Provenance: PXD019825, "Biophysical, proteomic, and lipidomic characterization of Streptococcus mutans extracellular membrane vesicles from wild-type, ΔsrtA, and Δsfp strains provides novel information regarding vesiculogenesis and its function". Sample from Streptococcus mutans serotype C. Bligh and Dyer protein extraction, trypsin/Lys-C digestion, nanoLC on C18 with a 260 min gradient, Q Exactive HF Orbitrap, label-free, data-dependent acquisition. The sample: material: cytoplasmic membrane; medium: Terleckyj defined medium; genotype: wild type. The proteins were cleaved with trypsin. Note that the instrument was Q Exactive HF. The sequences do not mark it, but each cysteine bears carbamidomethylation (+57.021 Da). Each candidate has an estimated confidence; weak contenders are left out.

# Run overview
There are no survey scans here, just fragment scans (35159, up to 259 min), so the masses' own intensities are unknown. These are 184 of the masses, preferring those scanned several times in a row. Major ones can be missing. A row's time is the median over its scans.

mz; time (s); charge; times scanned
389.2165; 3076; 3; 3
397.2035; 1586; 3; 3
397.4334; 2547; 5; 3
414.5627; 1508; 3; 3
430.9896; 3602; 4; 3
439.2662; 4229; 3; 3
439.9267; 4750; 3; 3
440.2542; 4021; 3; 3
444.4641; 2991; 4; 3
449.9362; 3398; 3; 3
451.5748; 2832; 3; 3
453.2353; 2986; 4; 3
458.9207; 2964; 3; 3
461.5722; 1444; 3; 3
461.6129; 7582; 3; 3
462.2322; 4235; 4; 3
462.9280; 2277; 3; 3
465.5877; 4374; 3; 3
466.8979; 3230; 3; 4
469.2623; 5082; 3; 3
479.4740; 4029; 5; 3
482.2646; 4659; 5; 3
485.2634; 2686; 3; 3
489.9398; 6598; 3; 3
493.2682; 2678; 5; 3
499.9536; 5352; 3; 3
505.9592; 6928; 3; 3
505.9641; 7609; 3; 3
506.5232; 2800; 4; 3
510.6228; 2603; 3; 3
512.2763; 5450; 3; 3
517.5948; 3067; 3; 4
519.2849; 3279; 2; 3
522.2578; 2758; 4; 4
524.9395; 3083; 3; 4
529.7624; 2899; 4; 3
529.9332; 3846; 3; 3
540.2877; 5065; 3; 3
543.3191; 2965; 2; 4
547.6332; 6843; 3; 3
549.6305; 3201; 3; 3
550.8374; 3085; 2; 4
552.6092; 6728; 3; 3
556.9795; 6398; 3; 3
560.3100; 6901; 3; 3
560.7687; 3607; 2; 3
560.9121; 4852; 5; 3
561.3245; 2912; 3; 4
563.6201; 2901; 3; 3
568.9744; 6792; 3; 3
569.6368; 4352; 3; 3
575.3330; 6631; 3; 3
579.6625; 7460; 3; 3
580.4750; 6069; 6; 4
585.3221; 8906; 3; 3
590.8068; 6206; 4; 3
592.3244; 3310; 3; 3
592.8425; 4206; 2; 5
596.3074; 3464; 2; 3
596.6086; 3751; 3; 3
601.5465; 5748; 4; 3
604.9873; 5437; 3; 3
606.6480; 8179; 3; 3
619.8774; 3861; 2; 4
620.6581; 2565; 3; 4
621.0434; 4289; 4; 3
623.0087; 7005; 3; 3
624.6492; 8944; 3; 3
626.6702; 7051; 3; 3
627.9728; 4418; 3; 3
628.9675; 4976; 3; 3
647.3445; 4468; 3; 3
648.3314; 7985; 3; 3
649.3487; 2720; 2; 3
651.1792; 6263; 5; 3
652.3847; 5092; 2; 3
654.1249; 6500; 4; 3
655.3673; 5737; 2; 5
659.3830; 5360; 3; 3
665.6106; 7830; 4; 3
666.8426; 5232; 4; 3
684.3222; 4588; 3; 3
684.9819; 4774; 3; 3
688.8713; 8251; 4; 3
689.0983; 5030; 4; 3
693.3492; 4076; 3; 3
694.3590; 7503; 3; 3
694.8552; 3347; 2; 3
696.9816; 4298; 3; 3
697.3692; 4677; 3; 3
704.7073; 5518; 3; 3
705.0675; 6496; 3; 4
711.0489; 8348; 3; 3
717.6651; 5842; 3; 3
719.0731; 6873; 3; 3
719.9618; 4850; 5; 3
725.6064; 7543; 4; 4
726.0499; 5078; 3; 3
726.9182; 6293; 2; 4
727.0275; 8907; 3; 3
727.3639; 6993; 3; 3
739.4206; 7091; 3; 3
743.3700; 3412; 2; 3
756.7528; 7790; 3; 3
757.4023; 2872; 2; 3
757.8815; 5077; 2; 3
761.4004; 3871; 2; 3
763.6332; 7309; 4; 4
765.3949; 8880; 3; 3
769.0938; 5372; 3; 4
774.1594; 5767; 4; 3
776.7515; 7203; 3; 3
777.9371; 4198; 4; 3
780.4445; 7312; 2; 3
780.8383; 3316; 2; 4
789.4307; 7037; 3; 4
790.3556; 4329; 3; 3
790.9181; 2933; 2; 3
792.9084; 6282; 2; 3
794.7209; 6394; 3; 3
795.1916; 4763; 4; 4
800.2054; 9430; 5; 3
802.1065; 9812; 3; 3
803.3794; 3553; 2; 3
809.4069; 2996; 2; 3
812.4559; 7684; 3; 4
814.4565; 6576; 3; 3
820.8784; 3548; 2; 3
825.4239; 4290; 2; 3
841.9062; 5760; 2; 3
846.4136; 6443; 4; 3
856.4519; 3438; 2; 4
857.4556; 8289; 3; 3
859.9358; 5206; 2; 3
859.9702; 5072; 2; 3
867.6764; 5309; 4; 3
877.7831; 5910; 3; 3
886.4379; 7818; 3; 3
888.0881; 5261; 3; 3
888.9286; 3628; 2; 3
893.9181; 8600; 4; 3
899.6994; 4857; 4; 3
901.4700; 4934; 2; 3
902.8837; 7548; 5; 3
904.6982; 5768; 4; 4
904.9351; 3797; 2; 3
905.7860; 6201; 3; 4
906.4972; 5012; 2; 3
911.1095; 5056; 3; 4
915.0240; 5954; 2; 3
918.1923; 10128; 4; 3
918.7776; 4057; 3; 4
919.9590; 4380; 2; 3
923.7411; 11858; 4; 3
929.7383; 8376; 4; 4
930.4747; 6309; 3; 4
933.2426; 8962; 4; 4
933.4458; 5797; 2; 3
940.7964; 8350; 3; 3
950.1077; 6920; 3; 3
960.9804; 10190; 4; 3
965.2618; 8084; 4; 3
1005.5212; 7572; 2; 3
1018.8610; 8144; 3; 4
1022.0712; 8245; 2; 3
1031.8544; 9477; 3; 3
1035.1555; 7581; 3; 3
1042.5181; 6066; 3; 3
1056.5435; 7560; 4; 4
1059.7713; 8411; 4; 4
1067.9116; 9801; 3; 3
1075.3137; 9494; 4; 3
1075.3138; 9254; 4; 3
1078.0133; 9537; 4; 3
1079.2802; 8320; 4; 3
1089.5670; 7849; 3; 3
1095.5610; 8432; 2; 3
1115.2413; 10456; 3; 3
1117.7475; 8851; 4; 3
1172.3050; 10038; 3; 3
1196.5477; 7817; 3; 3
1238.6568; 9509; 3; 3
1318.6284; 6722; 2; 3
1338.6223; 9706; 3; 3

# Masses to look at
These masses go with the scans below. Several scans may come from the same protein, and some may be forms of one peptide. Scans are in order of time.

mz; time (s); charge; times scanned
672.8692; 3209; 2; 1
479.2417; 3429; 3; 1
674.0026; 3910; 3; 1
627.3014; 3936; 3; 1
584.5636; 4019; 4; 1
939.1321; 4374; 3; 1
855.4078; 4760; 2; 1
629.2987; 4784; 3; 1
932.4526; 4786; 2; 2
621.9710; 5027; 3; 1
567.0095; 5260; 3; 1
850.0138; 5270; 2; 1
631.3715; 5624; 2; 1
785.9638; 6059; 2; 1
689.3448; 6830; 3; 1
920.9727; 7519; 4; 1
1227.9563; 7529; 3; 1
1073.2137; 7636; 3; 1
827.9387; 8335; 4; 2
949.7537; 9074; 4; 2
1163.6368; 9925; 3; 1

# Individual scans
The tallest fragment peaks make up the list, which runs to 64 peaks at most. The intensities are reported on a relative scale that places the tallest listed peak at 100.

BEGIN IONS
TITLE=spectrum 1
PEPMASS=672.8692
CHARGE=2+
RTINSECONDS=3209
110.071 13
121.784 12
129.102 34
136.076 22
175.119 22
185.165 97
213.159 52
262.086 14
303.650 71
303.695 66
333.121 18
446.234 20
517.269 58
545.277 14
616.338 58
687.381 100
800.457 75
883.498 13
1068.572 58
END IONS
Proposed peptide: LVANM[Oxidation]LAVAGVDR
How sure: 99%
Lower-ranked matches: none
Source protein: Ribose-phosphate pyrophosphokinase 1 (prs1, Q8DWM2)
Explained peaks: 175.119 -> y1 | 185.165 -> a2 | 213.159 -> b2 | 262.086 -> int(NM[Oxidation]) | 333.121 -> int(ANM[Oxidation]) | 446.234 -> y4 | 517.269 -> y5 | 545.277 -> b5 | 616.338 -> y6 | 687.381 -> y7 | 800.457 -> y8 | 883.498 -> y9-64 | 1068.572 -> y11-64

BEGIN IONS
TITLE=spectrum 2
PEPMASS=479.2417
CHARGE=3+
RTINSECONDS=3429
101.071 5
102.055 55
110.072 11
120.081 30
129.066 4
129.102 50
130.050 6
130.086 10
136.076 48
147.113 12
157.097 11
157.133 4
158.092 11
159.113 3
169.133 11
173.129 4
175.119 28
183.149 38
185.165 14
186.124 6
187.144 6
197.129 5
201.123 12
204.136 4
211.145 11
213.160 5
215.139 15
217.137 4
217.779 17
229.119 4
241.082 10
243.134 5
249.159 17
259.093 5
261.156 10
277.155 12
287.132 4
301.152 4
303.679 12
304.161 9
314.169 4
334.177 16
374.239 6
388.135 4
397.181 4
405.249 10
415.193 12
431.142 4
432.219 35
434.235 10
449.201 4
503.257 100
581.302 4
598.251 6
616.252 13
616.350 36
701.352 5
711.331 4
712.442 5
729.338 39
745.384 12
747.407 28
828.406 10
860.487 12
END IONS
Proposed peptide: IYGVEEEIAQER
How sure: 99%
Lower-ranked matches: none
Source protein: ABC transporter ATP-binding protein (IGS65_003035, A0AAX1K418)
Explained peaks: 101.071 -> immonium Q | 102.055 -> immonium E | 136.076 -> immonium Y | 158.092 -> y1-17 | 175.119 -> y1 | 249.159 -> a2 | 277.155 -> b2 | 287.132 -> y2-17 | 304.161 -> y2 | 314.169 -> int(EIA) | 334.177 -> b3 | 388.135 -> int(EEE) | 415.193 -> y3-17 | 432.219 -> y3 | 449.201 -> int(YGVE) | 503.257 -> y4 | 745.384 -> y6

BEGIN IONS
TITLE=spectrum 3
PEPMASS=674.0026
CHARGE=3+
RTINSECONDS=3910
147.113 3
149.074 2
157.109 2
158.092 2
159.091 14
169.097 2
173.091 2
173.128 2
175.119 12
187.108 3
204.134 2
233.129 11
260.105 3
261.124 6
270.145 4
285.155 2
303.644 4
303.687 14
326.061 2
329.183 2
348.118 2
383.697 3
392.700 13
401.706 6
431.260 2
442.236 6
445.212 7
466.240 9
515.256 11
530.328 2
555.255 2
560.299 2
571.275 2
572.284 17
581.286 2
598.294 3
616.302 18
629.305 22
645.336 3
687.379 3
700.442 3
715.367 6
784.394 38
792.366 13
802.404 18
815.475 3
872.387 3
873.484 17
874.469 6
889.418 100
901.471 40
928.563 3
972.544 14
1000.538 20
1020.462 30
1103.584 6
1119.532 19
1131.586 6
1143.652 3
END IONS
Proposed peptide: RASAETVSVVMPYYGYAR
How sure: 99%
Lower-ranked matches: none
Source protein: Ribose-phosphate pyrophosphokinase 1 (prs1, Q8DWM2)
Explained peaks: 157.109 -> y1-18 | 158.092 -> b3(2+) | 169.097 -> int(VS-18) | 175.119 -> y1 | 187.108 -> int(VS) | 233.129 -> int(PY-28) | 261.124 -> int(PY) | 392.700 -> b8-18(2+) | 401.706 -> b8(2+) | 442.236 -> b9-18(2+) | 445.212 -> y7(2+) | 466.240 -> y4 | 515.256 -> b5 | 598.294 -> b6-18 | 616.302 -> b6 | 629.305 -> y5 | 687.379 -> a7 | 715.367 -> b7 | 784.394 -> b8-18 | 792.366 -> y6 | 802.404 -> b8 | 872.387 -> y7-17 | 873.484 -> a9 | 889.418 -> y7 | 901.471 -> b9 | 972.544 -> a10 | 1000.538 -> b10 | 1020.462 -> y8 | 1103.584 -> a11 | 1119.532 -> y9 | 1131.586 -> b11

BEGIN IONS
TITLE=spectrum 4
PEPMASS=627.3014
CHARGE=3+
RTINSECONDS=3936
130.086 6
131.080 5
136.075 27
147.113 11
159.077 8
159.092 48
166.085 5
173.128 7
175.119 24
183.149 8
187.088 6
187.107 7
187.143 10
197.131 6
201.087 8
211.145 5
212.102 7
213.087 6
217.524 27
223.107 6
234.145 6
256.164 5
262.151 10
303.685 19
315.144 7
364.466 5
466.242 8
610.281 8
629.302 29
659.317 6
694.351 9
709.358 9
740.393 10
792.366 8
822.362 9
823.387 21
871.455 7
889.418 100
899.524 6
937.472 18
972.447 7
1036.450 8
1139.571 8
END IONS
Relative to scan 3, this peptide measures about 140.10 Da lighter. Shared peaks include that scan's y1, y4, y5, y6 and y7.
Proposed peptide: ASAETVSVVM[Oxidation]PYYGYAR
How sure: 90%
Lower-ranked matches: none
Source protein: Ribose-phosphate pyrophosphokinase 1 (prs1, Q8DWM2)
Explained peaks: 131.080 -> a2 | 136.075 -> immonium Y | 159.077 -> b2 | 175.119 -> y1 | 212.102 -> b3-18 | 466.242 -> y4 | 629.302 -> y5 | 792.366 -> y6 | 889.418 -> y7 | 1036.450 -> y8

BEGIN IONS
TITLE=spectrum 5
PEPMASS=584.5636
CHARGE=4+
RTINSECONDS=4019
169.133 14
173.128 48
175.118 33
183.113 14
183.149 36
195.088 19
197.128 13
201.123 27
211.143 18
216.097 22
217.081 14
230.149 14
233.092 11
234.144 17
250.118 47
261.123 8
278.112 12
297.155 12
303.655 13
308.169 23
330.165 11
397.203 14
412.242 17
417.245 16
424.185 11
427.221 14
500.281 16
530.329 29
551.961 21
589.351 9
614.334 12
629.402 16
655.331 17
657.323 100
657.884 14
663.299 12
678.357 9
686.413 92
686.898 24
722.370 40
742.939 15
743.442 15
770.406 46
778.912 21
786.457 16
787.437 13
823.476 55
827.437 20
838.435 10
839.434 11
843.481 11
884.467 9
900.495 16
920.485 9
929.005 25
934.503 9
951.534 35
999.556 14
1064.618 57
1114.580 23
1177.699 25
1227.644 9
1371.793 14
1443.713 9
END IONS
Proposed peptide: unidentified
Some peaks fit a peptide that may have been co-isolated: VTNYGNNSIGHILQHGVILER (4+, m/z 584.31): 175.118 -> y1 | 201.123 -> b2 | 417.245 -> y3 | 530.329 -> y4 | 629.402 -> y5 | 823.476 -> y7 | 951.534 -> y8 | 1064.618 -> y9 | 1177.699 -> y10 | 1371.793 -> y12

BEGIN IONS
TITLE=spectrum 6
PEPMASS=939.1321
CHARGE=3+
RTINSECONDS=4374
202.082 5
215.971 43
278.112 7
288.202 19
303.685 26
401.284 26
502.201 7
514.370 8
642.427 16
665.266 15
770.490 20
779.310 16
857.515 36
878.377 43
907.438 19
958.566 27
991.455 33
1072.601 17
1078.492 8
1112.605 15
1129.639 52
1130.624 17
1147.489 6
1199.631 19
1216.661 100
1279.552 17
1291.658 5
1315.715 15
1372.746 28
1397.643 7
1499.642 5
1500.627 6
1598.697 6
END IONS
Proposed peptide: SNYHYNVLSSNYGVSGNTSQQILIR with an M+1 precursor
How sure: 99%
Lower-ranked matches: none
Source protein: SGNH/GDSL hydrolase family protein (IGS65_005030, A0AAX1K0R3)
Explained peaks: 202.082 -> b2 | 278.112 -> int(NY) | 288.202 -> y2 | 401.284 -> y3 | 502.201 -> b4 | 514.370 -> y4 | 642.427 -> y5 | 665.266 -> b5 | 770.490 -> y6 | 779.310 -> b6 | 857.515 -> y7 | 878.377 -> b7 | 958.566 -> y8 | 991.455 -> b8 | 1072.601 -> y9 | 1078.492 -> b9 | 1112.605 -> y10-17 | 1129.639 -> y10 | 1199.631 -> y11-17 | 1216.661 -> y11 | 1279.552 -> b11 | 1315.715 -> y12 | 1372.746 -> y13 | 1499.642 -> b13 | 1598.697 -> b14

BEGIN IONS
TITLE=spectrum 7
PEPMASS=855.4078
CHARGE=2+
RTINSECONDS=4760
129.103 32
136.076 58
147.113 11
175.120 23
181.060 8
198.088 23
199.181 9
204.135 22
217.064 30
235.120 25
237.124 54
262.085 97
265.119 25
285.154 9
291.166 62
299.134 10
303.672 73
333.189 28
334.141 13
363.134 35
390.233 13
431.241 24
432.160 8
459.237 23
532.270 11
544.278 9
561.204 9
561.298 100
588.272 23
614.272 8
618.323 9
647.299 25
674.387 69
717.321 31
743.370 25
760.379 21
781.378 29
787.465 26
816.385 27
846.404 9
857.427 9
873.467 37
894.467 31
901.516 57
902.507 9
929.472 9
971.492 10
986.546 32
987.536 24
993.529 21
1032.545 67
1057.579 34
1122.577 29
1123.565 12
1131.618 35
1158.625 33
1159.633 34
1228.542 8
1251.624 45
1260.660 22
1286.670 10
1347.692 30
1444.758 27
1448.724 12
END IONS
Proposed peptide: M[Oxidation]NTSEVMNIIGNVSGK
How sure: 90%
Lower-ranked matches: none
Source protein: Ribose-phosphate pyrophosphokinase 1 (prs1, Q8DWM2)
Explained peaks: 129.103 -> y1-18 | 147.113 -> y1 | 198.088 -> b2-64 | 204.135 -> y2 | 262.085 -> b2 | 285.154 -> int(IGN) | 291.166 -> y3 | 299.134 -> b3-64 | 363.134 -> b3 | 390.233 -> y4 | 432.160 -> b4-18 | 544.278 -> y6-17 | 561.204 -> b5-18 | 561.298 -> y6 | 674.387 -> y7 | 787.465 -> y8 | 846.404 -> p-18(2+) | 901.516 -> y9 | 1032.545 -> y10 | 1131.618 -> y11 | 1260.660 -> y12 | 1347.692 -> y13 | 1448.724 -> y14

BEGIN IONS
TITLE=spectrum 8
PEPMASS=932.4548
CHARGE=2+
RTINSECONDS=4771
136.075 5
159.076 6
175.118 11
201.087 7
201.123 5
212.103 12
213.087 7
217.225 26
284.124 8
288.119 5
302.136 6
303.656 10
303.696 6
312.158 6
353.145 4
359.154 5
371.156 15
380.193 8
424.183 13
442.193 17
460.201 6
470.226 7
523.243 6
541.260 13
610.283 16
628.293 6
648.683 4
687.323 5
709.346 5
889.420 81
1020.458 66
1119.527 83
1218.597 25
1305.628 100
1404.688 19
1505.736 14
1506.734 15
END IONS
Relative to scan 4, this peptide measures about 15.99 Da lighter. The peaks in common include scan 4's b2, y1 and y7. Shifted by that mass: scan 4's y8 to 1020.458.
Proposed peptide: ASAETVSVVMPYYGYAR
How sure: 99%
Lower-ranked matches: none
Source protein: Ribose-phosphate pyrophosphokinase 1 (prs1, Q8DWM2)
Explained peaks: 136.075 -> immonium Y | 159.076 -> b2 | 175.118 -> y1 | 201.087 -> int(AE) | 201.123 -> int(TV) | 212.103 -> b3-18 | 284.124 -> int(AET-18) | 288.119 -> int(SAE) | 302.136 -> int(AET) | 359.154 -> b4 | 424.183 -> int(PYY) | 442.193 -> b5-18 | 460.201 -> b5 | 541.260 -> b6-18 | 628.293 -> b7-18 | 889.420 -> y7 | 1020.458 -> y8 | 1119.527 -> y9 | 1218.597 -> y10 | 1305.628 -> y11 | 1404.688 -> y12 | 1505.736 -> y13 | 1506.734 -> y13 isotope

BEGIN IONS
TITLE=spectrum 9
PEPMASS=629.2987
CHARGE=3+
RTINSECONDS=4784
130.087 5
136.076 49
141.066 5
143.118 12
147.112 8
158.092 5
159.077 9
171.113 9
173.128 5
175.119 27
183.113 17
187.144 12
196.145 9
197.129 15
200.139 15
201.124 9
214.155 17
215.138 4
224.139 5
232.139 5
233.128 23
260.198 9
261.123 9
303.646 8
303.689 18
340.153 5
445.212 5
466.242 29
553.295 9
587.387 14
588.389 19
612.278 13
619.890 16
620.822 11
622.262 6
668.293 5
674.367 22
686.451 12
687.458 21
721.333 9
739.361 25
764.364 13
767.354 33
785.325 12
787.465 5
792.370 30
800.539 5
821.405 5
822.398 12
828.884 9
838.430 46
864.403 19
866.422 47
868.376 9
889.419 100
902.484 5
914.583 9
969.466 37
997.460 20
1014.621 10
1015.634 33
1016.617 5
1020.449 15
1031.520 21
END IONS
Compared with scan 8, this peptide measures about 21.98 Da heavier. The peaks in common include scan 8's b2, y1, y7 and y8.
Proposed peptide: ASAETVSVVMPYYGYAR plus a sodium ion in place of a proton (+21.982 Da), site not determined
How sure: 90%
Lower-ranked matches: none
Source protein: Ribose-phosphate pyrophosphokinase 1 (prs1, Q8DWM2)
Explained peaks: 136.076 -> immonium Y | 141.066 -> b2-18 | 158.092 -> y1-17 | 159.077 -> b2 | 173.128 -> int(TV-28) | 175.119 -> y1 | 183.113 -> int(TV-18) | 201.124 -> int(TV) | 233.128 -> int(PY-28) | 261.123 -> int(PY) | 445.212 -> y7(2+) | 466.242 -> y4 | 612.278 -> y5-17 | 668.293 -> b7 | 739.361 -> a8 | 767.354 -> b8 | 792.370 -> y6 | 828.884 -> y14(2+) | 838.430 -> a9 | 864.403 -> y15(2+) | 866.422 -> b9 | 889.419 -> y7 | 969.466 -> a10 | 997.460 -> b10 | 1020.449 -> y8

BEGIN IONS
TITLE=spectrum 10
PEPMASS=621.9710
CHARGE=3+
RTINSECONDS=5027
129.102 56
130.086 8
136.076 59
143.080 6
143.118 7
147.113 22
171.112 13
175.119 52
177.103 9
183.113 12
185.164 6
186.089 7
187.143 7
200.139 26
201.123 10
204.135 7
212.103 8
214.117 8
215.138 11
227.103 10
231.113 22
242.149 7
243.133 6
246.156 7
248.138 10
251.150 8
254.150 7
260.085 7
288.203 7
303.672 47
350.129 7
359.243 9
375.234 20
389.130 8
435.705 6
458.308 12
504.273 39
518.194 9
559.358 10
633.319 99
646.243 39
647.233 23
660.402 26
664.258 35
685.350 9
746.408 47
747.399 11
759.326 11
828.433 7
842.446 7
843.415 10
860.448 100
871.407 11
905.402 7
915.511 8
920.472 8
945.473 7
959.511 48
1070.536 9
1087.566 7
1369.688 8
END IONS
Proposed peptide: QFSDGEIQVNIEESIR
How sure: 90%
Lower-ranked matches: none
Source protein: Ribose-phosphate pyrophosphokinase 1 (prs1, Q8DWM2)
Explained peaks: 175.119 -> y1 | 183.113 -> int(SI-18) | 201.123 -> int(SI) | 214.117 -> int(VN) | 215.138 -> int(EI-28) | 242.149 -> int(IQ) | 243.133 -> int(EI) | 248.138 -> a2 | 260.085 -> int(SDG) | 288.203 -> y2 | 375.234 -> y3 | 389.130 -> int(SDGE) | 504.273 -> y4 | 518.194 -> b5-17 | 633.319 -> y5 | 646.243 -> b6-18 | 647.233 -> b6-17 | 664.258 -> b6 | 685.350 -> y12-17(2+) | 746.408 -> y6 | 759.326 -> b7-18 | 842.446 -> y7-18 | 843.415 -> y7-17 | 860.448 -> y7 | 905.402 -> b8 | 959.511 -> y8 | 1070.536 -> y9-17 | 1087.566 -> y9 | 1369.688 -> y12-17

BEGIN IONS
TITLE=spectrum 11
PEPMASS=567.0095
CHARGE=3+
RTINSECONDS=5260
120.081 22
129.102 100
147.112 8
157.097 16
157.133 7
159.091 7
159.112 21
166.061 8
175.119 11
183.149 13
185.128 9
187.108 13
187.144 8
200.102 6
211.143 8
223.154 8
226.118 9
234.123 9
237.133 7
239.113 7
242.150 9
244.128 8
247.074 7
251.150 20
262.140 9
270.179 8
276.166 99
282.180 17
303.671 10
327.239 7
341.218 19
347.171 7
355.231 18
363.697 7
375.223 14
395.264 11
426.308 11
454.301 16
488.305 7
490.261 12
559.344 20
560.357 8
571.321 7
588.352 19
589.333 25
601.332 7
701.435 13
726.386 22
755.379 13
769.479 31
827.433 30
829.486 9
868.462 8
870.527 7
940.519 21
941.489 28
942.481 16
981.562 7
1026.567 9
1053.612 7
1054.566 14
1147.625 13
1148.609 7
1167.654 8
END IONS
Proposed peptide: KLAQFLQTPIAIIDK
How sure: 99%
Lower-ranked matches: none
Source protein: Ribose-phosphate pyrophosphokinase 1 (prs1, Q8DWM2)
Explained peaks: 120.081 -> immonium F | 129.102 -> y1-18 | 147.112 -> y1 | 244.128 -> y2-18 | 262.140 -> y2 | 375.223 -> y3 | 488.305 -> y4 | 559.344 -> y5 | 560.357 -> a5 | 571.321 -> b5-17 | 588.352 -> b5 | 701.435 -> b6 | 769.479 -> y7 | 829.486 -> b7 | 870.527 -> y8 | 981.562 -> y9-17

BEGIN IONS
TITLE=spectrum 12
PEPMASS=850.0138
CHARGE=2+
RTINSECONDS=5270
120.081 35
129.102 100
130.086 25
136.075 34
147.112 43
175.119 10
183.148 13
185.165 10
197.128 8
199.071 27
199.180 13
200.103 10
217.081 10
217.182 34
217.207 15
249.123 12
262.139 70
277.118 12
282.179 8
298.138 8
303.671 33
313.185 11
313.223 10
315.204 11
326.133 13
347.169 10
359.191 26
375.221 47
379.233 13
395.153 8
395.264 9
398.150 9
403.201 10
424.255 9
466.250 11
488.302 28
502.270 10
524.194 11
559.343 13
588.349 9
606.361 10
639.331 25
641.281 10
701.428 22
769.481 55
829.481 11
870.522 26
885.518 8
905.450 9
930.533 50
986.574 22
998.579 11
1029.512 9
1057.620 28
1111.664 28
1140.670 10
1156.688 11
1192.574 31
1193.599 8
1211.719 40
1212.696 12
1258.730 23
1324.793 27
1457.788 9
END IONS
The same neutral mass as scan 11, at another charge and at about the same time. Recurring here: scan 11's b7, y1, y2, y3, y4, y5, y7 and y8.
Proposed peptide: KLAQFLQTPIAIIDK
How sure: 99%
Lower-ranked matches: none
Source protein: Ribose-phosphate pyrophosphokinase 1 (prs1, Q8DWM2)
Explained peaks: 120.081 -> immonium F | 129.102 -> y1-18 | 130.086 -> y1-17 | 147.112 -> y1 | 200.103 -> int(AQ) | 262.139 -> y2 | 282.179 -> int(PIA) | 313.185 -> int(LAQ) | 313.223 -> b3 | 347.169 -> int(AQF) | 375.221 -> y3 | 395.264 -> int(PIAI) | 424.255 -> b4-17 | 488.302 -> y4 | 559.343 -> y5 | 588.349 -> b5 | 606.361 -> b11(2+) | 701.428 -> b6 | 769.481 -> y7 | 829.481 -> b7 | 870.522 -> y8 | 930.533 -> b8 | 998.579 -> y9 | 1111.664 -> y10 | 1140.670 -> b10 | 1211.719 -> b11 | 1258.730 -> y11 | 1324.793 -> b12

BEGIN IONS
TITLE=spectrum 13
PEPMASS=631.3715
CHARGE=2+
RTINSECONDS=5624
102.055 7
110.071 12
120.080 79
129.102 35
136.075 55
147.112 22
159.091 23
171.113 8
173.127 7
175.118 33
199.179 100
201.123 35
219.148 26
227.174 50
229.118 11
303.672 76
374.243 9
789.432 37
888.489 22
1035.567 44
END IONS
Proposed peptide: LIFVGTLEELK
How sure: 90%
Lower-ranked matches: none
Source protein: ABC transporter ATP-binding protein (IGS65_003035, A0AAX1K418)
Explained peaks: 102.055 -> immonium E | 120.080 -> immonium F | 129.102 -> y1-18 | 147.112 -> y1 | 199.179 -> a2 | 227.174 -> b2 | 374.243 -> b3 | 789.432 -> y7 | 1035.567 -> y9

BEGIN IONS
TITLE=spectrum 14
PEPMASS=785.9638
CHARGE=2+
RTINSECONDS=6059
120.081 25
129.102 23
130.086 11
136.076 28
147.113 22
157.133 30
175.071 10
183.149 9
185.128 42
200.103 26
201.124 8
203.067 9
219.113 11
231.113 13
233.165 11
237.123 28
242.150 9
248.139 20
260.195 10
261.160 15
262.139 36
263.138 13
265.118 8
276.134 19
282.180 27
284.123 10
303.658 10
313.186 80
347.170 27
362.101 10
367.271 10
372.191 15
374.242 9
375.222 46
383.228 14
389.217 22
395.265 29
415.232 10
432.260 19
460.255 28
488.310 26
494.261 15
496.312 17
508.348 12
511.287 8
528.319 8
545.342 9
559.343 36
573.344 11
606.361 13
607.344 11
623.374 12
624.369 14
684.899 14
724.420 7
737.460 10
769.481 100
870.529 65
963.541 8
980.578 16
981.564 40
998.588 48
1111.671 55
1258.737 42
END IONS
Compared with scan 11, this peptide measures about 128.09 Da lighter. The peaks in common include that scan's y1, y2, y3, y4, y5, y7 and y8. Moved by the same mass: scan 11's b5 to 460.255 (b4 here), b6 to 573.344 (b5 here).
Proposed peptide: LAQFLQTPIAIIDK
How sure: 99%
Lower-ranked matches: none
Source protein: Ribose-phosphate pyrophosphokinase 1 (prs1, Q8DWM2)
Explained peaks: 120.081 -> immonium F | 129.102 -> y1-18 | 130.086 -> y1-17 | 147.113 -> y1 | 157.133 -> a2 | 185.128 -> b2 | 200.103 -> int(AQ) | 233.165 -> int(FL-28) | 242.150 -> int(LQ) | 248.139 -> int(QF-28) | 261.160 -> int(FL) | 262.139 -> y2 | 276.134 -> int(QF) | 282.180 -> int(PIA) | 313.186 -> b3 | 347.170 -> int(AQF) | 375.222 -> y3 | 383.228 -> int(TPIA) | 389.217 -> int(QFL) | 395.265 -> int(PIAI) | 432.260 -> a4 | 460.255 -> b4 | 488.310 -> y4 | 508.348 -> int(PIAII) | 545.342 -> a5 | 559.343 -> y5 | 573.344 -> b5 | 623.374 -> int(PIAIID) | 684.899 -> y12-18(2+) | 769.481 -> y7 | 870.529 -> y8 | 980.578 -> y9-18 | 981.564 -> y9-17 | 998.588 -> y9 | 1111.671 -> y10 | 1258.737 -> y11

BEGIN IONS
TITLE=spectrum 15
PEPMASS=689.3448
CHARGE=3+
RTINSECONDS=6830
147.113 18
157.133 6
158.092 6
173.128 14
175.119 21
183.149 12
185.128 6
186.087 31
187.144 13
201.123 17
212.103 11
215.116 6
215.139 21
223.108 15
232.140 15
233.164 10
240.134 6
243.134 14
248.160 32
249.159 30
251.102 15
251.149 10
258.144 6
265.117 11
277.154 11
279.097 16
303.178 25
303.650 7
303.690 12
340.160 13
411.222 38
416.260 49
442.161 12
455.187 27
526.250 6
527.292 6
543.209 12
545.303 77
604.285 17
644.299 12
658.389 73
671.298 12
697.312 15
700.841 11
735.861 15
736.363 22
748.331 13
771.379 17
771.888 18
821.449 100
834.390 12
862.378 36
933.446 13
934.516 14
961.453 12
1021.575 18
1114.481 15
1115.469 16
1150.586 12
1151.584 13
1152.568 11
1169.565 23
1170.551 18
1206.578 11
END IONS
Proposed peptide: ANYPNQDLESIYLELAGR
How sure: 99%
Lower-ranked matches: none
Source protein: ABC transporter ATP-binding protein (IGS65_003035, A0AAX1K418)
Explained peaks: 157.133 -> int(LA-28) | 158.092 -> a2 | 173.128 -> int(SI-28) | 175.119 -> y1 | 185.128 -> int(LA) | 186.087 -> b2 | 201.123 -> int(SI) | 212.103 -> int(PN) | 215.116 -> y2-17 | 215.139 -> int(LE-28) | 232.140 -> y2 | 243.134 -> int(LE) | 249.159 -> int(IY-28) | 277.154 -> int(IY) | 303.178 -> y3 | 340.160 -> int(PNQ) | 411.222 -> y7(2+) | 416.260 -> y4 | 455.187 -> int(PNQD) | 527.292 -> y5-18 | 545.303 -> y5 | 658.389 -> y6 | 697.312 -> int(PNQDLE) | 821.449 -> y7 | 1021.575 -> y9 | 1114.481 -> b10-18 | 1115.469 -> b10-17

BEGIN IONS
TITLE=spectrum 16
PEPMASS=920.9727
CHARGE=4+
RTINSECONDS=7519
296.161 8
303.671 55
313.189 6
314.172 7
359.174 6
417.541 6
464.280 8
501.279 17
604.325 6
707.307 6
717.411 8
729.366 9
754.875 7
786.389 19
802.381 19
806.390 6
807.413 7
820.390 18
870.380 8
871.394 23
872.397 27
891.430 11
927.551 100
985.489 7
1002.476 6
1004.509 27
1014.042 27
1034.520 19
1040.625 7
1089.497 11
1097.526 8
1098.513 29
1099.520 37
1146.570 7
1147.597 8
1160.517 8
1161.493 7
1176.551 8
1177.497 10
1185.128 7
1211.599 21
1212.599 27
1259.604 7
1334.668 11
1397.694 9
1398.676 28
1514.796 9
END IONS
Proposed peptide: ATSFHYIAIGDSLTQGVGDTTDQGGFIPLLSQELK with an M+1 precursor
How sure: 85%
Lower-ranked matches: none
Source protein: SGNH/GDSL hydrolase family protein (IGS65_005030, A0AAX1K0R3)
Explained peaks: 464.280 -> y8(2+) | 604.325 -> y5 | 707.307 -> b6 | 717.411 -> y6 | 802.381 -> b7-18 | 820.390 -> b7 | 891.430 -> b8 | 927.551 -> y8 | 1004.509 -> b9 | 1040.625 -> y9 | 1176.551 -> b11

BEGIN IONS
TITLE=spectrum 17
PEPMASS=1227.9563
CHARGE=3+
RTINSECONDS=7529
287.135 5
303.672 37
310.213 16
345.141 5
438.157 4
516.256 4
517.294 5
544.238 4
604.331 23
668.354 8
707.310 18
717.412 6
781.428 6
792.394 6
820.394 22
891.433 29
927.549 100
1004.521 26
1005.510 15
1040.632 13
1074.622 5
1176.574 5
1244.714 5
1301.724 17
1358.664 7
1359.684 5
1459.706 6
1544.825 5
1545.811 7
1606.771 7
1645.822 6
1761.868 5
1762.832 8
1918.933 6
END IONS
Proposed peptide: ATSFHYIAIGDSLTQGVGDTTDQGGFIPLLSQELK with an M+2 precursor
How sure: 85%
Lower-ranked matches: none
Source protein: SGNH/GDSL hydrolase family protein (IGS65_005030, A0AAX1K0R3)
Explained peaks: 287.135 -> int(TQG) | 345.141 -> int(TDQ) | 517.294 -> y4 | 604.331 -> y5 | 668.354 -> int(PLLSQE) | 707.310 -> b6 | 717.412 -> y6 | 820.394 -> b7 | 891.433 -> b8 | 927.549 -> y8 | 1004.521 -> b9 | 1040.632 -> y9 | 1176.574 -> b11 | 1244.714 -> y11 | 1301.724 -> y12 | 1358.664 -> b13-18 | 1459.706 -> b14-18 | 1544.825 -> y14 | 1761.868 -> b17

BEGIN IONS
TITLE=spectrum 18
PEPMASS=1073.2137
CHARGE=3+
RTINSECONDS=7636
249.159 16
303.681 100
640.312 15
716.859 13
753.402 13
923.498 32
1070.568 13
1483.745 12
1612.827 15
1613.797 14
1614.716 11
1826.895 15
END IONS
Proposed peptide: IYGTTEALSDLNLTIENGEIFGLIGHNGAGK
How sure: 60%
Lower-ranked matches: none
Source protein: ABC transporter ATP-binding protein (IGS65_003035, A0AAX1K418), if the peptide is right
Explained peaks: 249.159 -> a2 | 640.312 -> y7 | 753.402 -> y8 | 923.498 -> y10 | 1070.568 -> y11 | 1483.745 -> y15 | 1612.827 -> y16 | 1826.895 -> y18

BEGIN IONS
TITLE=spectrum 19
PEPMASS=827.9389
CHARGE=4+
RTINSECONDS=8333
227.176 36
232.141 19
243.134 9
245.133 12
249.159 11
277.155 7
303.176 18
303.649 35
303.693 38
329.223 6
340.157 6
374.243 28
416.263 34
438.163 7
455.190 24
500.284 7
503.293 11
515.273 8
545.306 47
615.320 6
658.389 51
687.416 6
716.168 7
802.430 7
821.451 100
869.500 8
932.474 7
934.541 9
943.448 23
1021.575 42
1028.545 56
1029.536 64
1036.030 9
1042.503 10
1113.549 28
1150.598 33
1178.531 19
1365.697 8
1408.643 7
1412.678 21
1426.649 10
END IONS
Compared with scan 15, this peptide measures about 1242.71 Da heavier. The peaks in common include that scan's y2, y3, y4, y5, y6, y7 and y9.
Proposed peptide: LIFVGTLEELKANYPNQDLESIYLELAGR
How sure: 90%
Lower-ranked matches: none
Source protein: ABC transporter ATP-binding protein (IGS65_003035, A0AAX1K418)
Explained peaks: 227.176 -> b2 | 232.141 -> y2 | 243.134 -> int(LE) | 249.159 -> int(IY-28) | 277.155 -> int(IY) | 303.176 -> y3 | 374.243 -> b3 | 416.263 -> y4 | 455.190 -> int(PNQD) | 545.306 -> y5 | 658.389 -> y6 | 821.451 -> y7 | 932.474 -> y16-17(2+) | 934.541 -> y8 | 1021.575 -> y9 | 1150.598 -> y10

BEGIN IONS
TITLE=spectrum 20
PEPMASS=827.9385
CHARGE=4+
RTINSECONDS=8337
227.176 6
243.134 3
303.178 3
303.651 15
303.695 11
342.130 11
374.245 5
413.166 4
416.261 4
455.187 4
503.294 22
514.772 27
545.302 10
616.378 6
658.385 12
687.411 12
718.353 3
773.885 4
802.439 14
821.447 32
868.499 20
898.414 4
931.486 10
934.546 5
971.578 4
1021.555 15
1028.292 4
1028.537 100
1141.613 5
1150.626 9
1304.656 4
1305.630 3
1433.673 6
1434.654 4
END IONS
The same precursor as scan 19 and at about the same time. Recurring here: that scan's b3, y3, y4, y5, y6, y7, y8 and y9.
Proposed peptide: LIFVGTLEELKANYPNQDLESIYLELAGR
How sure: 90%
Lower-ranked matches: none
Source protein: ABC transporter ATP-binding protein (IGS65_003035, A0AAX1K418)
Explained peaks: 227.176 -> b2 | 303.178 -> y3 | 374.245 -> b3 | 416.261 -> y4 | 455.187 -> int(PNQD) | 545.302 -> y5 | 658.385 -> y6 | 821.447 -> y7 | 934.546 -> y8 | 1021.555 -> y9 | 1150.626 -> y10

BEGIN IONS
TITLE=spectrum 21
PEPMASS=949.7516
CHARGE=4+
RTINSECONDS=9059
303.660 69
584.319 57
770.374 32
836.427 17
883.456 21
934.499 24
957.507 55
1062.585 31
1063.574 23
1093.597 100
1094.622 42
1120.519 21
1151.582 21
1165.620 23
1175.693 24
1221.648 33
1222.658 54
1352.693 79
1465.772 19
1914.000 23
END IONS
Proposed peptide: LLTVDLHAAQIQGFFDIPVDHLMGAPLIADYFVR
How sure: 90%
Lower-ranked matches: none
Source protein: Ribose-phosphate pyrophosphokinase 1 (prs1, Q8DWM2)
Explained peaks: 584.319 -> y4 | 770.374 -> y6 | 883.456 -> y7 | 957.507 -> y17(2+) | 1062.585 -> b10 | 1093.597 -> y9 | 1175.693 -> b11 | 1221.648 -> y11 | 1222.658 -> b22(2+) | 1352.693 -> y12 | 1465.772 -> y13 | 1914.000 -> y17

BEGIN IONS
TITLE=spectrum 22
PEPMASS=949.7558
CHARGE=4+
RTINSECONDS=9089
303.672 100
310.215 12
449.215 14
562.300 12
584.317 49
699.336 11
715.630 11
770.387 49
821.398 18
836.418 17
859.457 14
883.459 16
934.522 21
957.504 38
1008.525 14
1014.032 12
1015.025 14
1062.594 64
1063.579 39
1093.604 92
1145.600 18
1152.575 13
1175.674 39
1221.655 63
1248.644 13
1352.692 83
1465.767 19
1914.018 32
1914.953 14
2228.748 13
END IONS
Same precursor as scan 21. Shared peaks include scan 21's y6, y7, y9, y11, y12, y13, y17 and y17(2+).
Proposed peptide: LLTVDLHAAQIQGFFDIPVDHLMGAPLIADYFVR
How sure: 90%
Lower-ranked matches: none
Source protein: Ribose-phosphate pyrophosphokinase 1 (prs1, Q8DWM2)
Explained peaks: 310.215 -> b3-18 | 449.215 -> int(PVDH) | 562.300 -> int(PVDHL) | 584.317 -> y4 | 699.336 -> y5 | 770.387 -> y6 | 859.457 -> y15(2+) | 883.459 -> y7 | 934.522 -> b9 | 957.504 -> y17(2+) | 1014.032 -> y18(2+) | 1062.594 -> b10 | 1093.604 -> y9 | 1175.674 -> b11 | 1221.655 -> y11 | 1352.692 -> y12 | 1465.767 -> y13 | 1914.018 -> y17

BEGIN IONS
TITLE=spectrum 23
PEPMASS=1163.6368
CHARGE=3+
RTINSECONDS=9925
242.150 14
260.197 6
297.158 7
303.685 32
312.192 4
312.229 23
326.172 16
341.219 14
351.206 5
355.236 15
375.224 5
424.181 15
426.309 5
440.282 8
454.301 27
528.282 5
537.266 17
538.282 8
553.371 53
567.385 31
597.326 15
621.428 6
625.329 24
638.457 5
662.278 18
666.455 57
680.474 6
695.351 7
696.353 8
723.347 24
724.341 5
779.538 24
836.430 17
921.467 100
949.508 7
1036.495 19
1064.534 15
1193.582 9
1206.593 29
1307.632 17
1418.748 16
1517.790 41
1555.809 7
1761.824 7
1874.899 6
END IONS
Proposed peptide: VIVIGALIPNPDIWILDEPLTGLDPQASYDLK
How sure: 90%
Lower-ranked matches: none
Source protein: ABC transporter ATP-binding protein (IGS65_003035, A0AAX1K418)
Explained peaks: 242.150 -> int(IGA) | 260.197 -> y2 | 297.158 -> int(PQA) | 312.192 -> int(PLT) | 312.229 -> b3 | 326.172 -> int(PDI) | 341.219 -> int(VIGA) | 355.236 -> int(IGAL) | 375.224 -> y3 | 424.181 -> int(PNPD) | 528.282 -> int(DIWI) | 537.266 -> int(PNPDI) | 538.282 -> y4 | 553.371 -> b6 | 597.326 -> int(PLTGLD) | 638.457 -> a7 | 662.278 -> int(PQASYD) | 666.455 -> b7 | 696.353 -> y6 | 723.347 -> int(PNPDIW) | 779.538 -> b8 | 921.467 -> y8 | 1036.495 -> y9 | 1206.593 -> y11 | 1517.790 -> y14

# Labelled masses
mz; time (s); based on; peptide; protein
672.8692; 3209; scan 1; LVANM[Oxidation]LAVAGVDR; prs1
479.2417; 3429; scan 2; IYGVEEEIAQER; ABC transporter ATP-binding protein (A0AAX1K418)
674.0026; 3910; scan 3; RASAETVSVVMPYYGYAR; prs1
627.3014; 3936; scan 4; ASAETVSVVM[Oxidation]PYYGYAR; prs1
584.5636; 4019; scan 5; unlabelled; -
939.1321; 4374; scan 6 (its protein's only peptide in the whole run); SNYHYNVLSSNYGVSGNTSQQILIR with an M+1 precursor; SGNH/GDSL hydrolase family protein (A0AAX1K0R3) (rests on one peptide)
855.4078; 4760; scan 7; M[Oxidation]NTSEVMNIIGNVSGK; prs1
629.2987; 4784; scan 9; ASAETVSVVMPYYGYAR and a sodium ion in place of a proton (+21.982 Da), position not fixed by the fragments; prs1
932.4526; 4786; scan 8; ASAETVSVVMPYYGYAR; prs1
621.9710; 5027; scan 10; QFSDGEIQVNIEESIR; prs1
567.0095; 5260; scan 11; KLAQFLQTPIAIIDK; prs1
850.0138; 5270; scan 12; KLAQFLQTPIAIIDK; prs1
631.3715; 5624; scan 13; LIFVGTLEELK; ABC transporter ATP-binding protein (A0AAX1K418)
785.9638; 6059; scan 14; LAQFLQTPIAIIDK; prs1
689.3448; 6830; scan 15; ANYPNQDLESIYLELAGR; ABC transporter ATP-binding protein (A0AAX1K418)
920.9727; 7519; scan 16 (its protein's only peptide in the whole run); ATSFHYIAIGDSLTQGVGDTTDQGGFIPLLSQELK with an M+1 precursor; SGNH/GDSL hydrolase family protein (A0AAX1K0R3) (rests on one peptide)
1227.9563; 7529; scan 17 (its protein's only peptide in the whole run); ATSFHYIAIGDSLTQGVGDTTDQGGFIPLLSQELK with an M+2 precursor; SGNH/GDSL hydrolase family protein (A0AAX1K0R3) (rests on one peptide)
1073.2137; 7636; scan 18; IYGTTEALSDLNLTIENGEIFGLIGHNGAGK (uncertain); ABC transporter ATP-binding protein (A0AAX1K418), if the peptide is right
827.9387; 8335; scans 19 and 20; LIFVGTLEELKANYPNQDLESIYLELAGR; ABC transporter ATP-binding protein (A0AAX1K418)
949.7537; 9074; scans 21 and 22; LLTVDLHAAQIQGFFDIPVDHLMGAPLIADYFVR; prs1
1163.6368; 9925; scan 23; VIVIGALIPNPDIWILDEPLTGLDPQASYDLK; ABC transporter ATP-binding protein (A0AAX1K418)

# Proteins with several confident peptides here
- Scans 1, 3, 4, 7, 8, 9, 10, 11, 12, 14, 21 and 22: 8 peptides of Ribose-phosphate pyrophosphokinase 1 (prs1, Q8DWM2). These scans cover residues 36-51, 81-98, 113-159, 182-196 and 203-218 of its 322 residues.
- Scans 2, 13, 15, 19, 20 and 23: 5 peptides of ABC transporter ATP-binding protein (IGS65_003035, A0AAX1K418). These scans cover residues 101-112, 141-172 and 210-238 of its 248 residues. Scan 18 may belong here too.
- Scans 6, 16 and 17: 2 peptides of SGNH/GDSL hydrolase family protein (IGS65_005030, A0AAX1K0R3). These scans cover residues 48-107 of its 285 residues.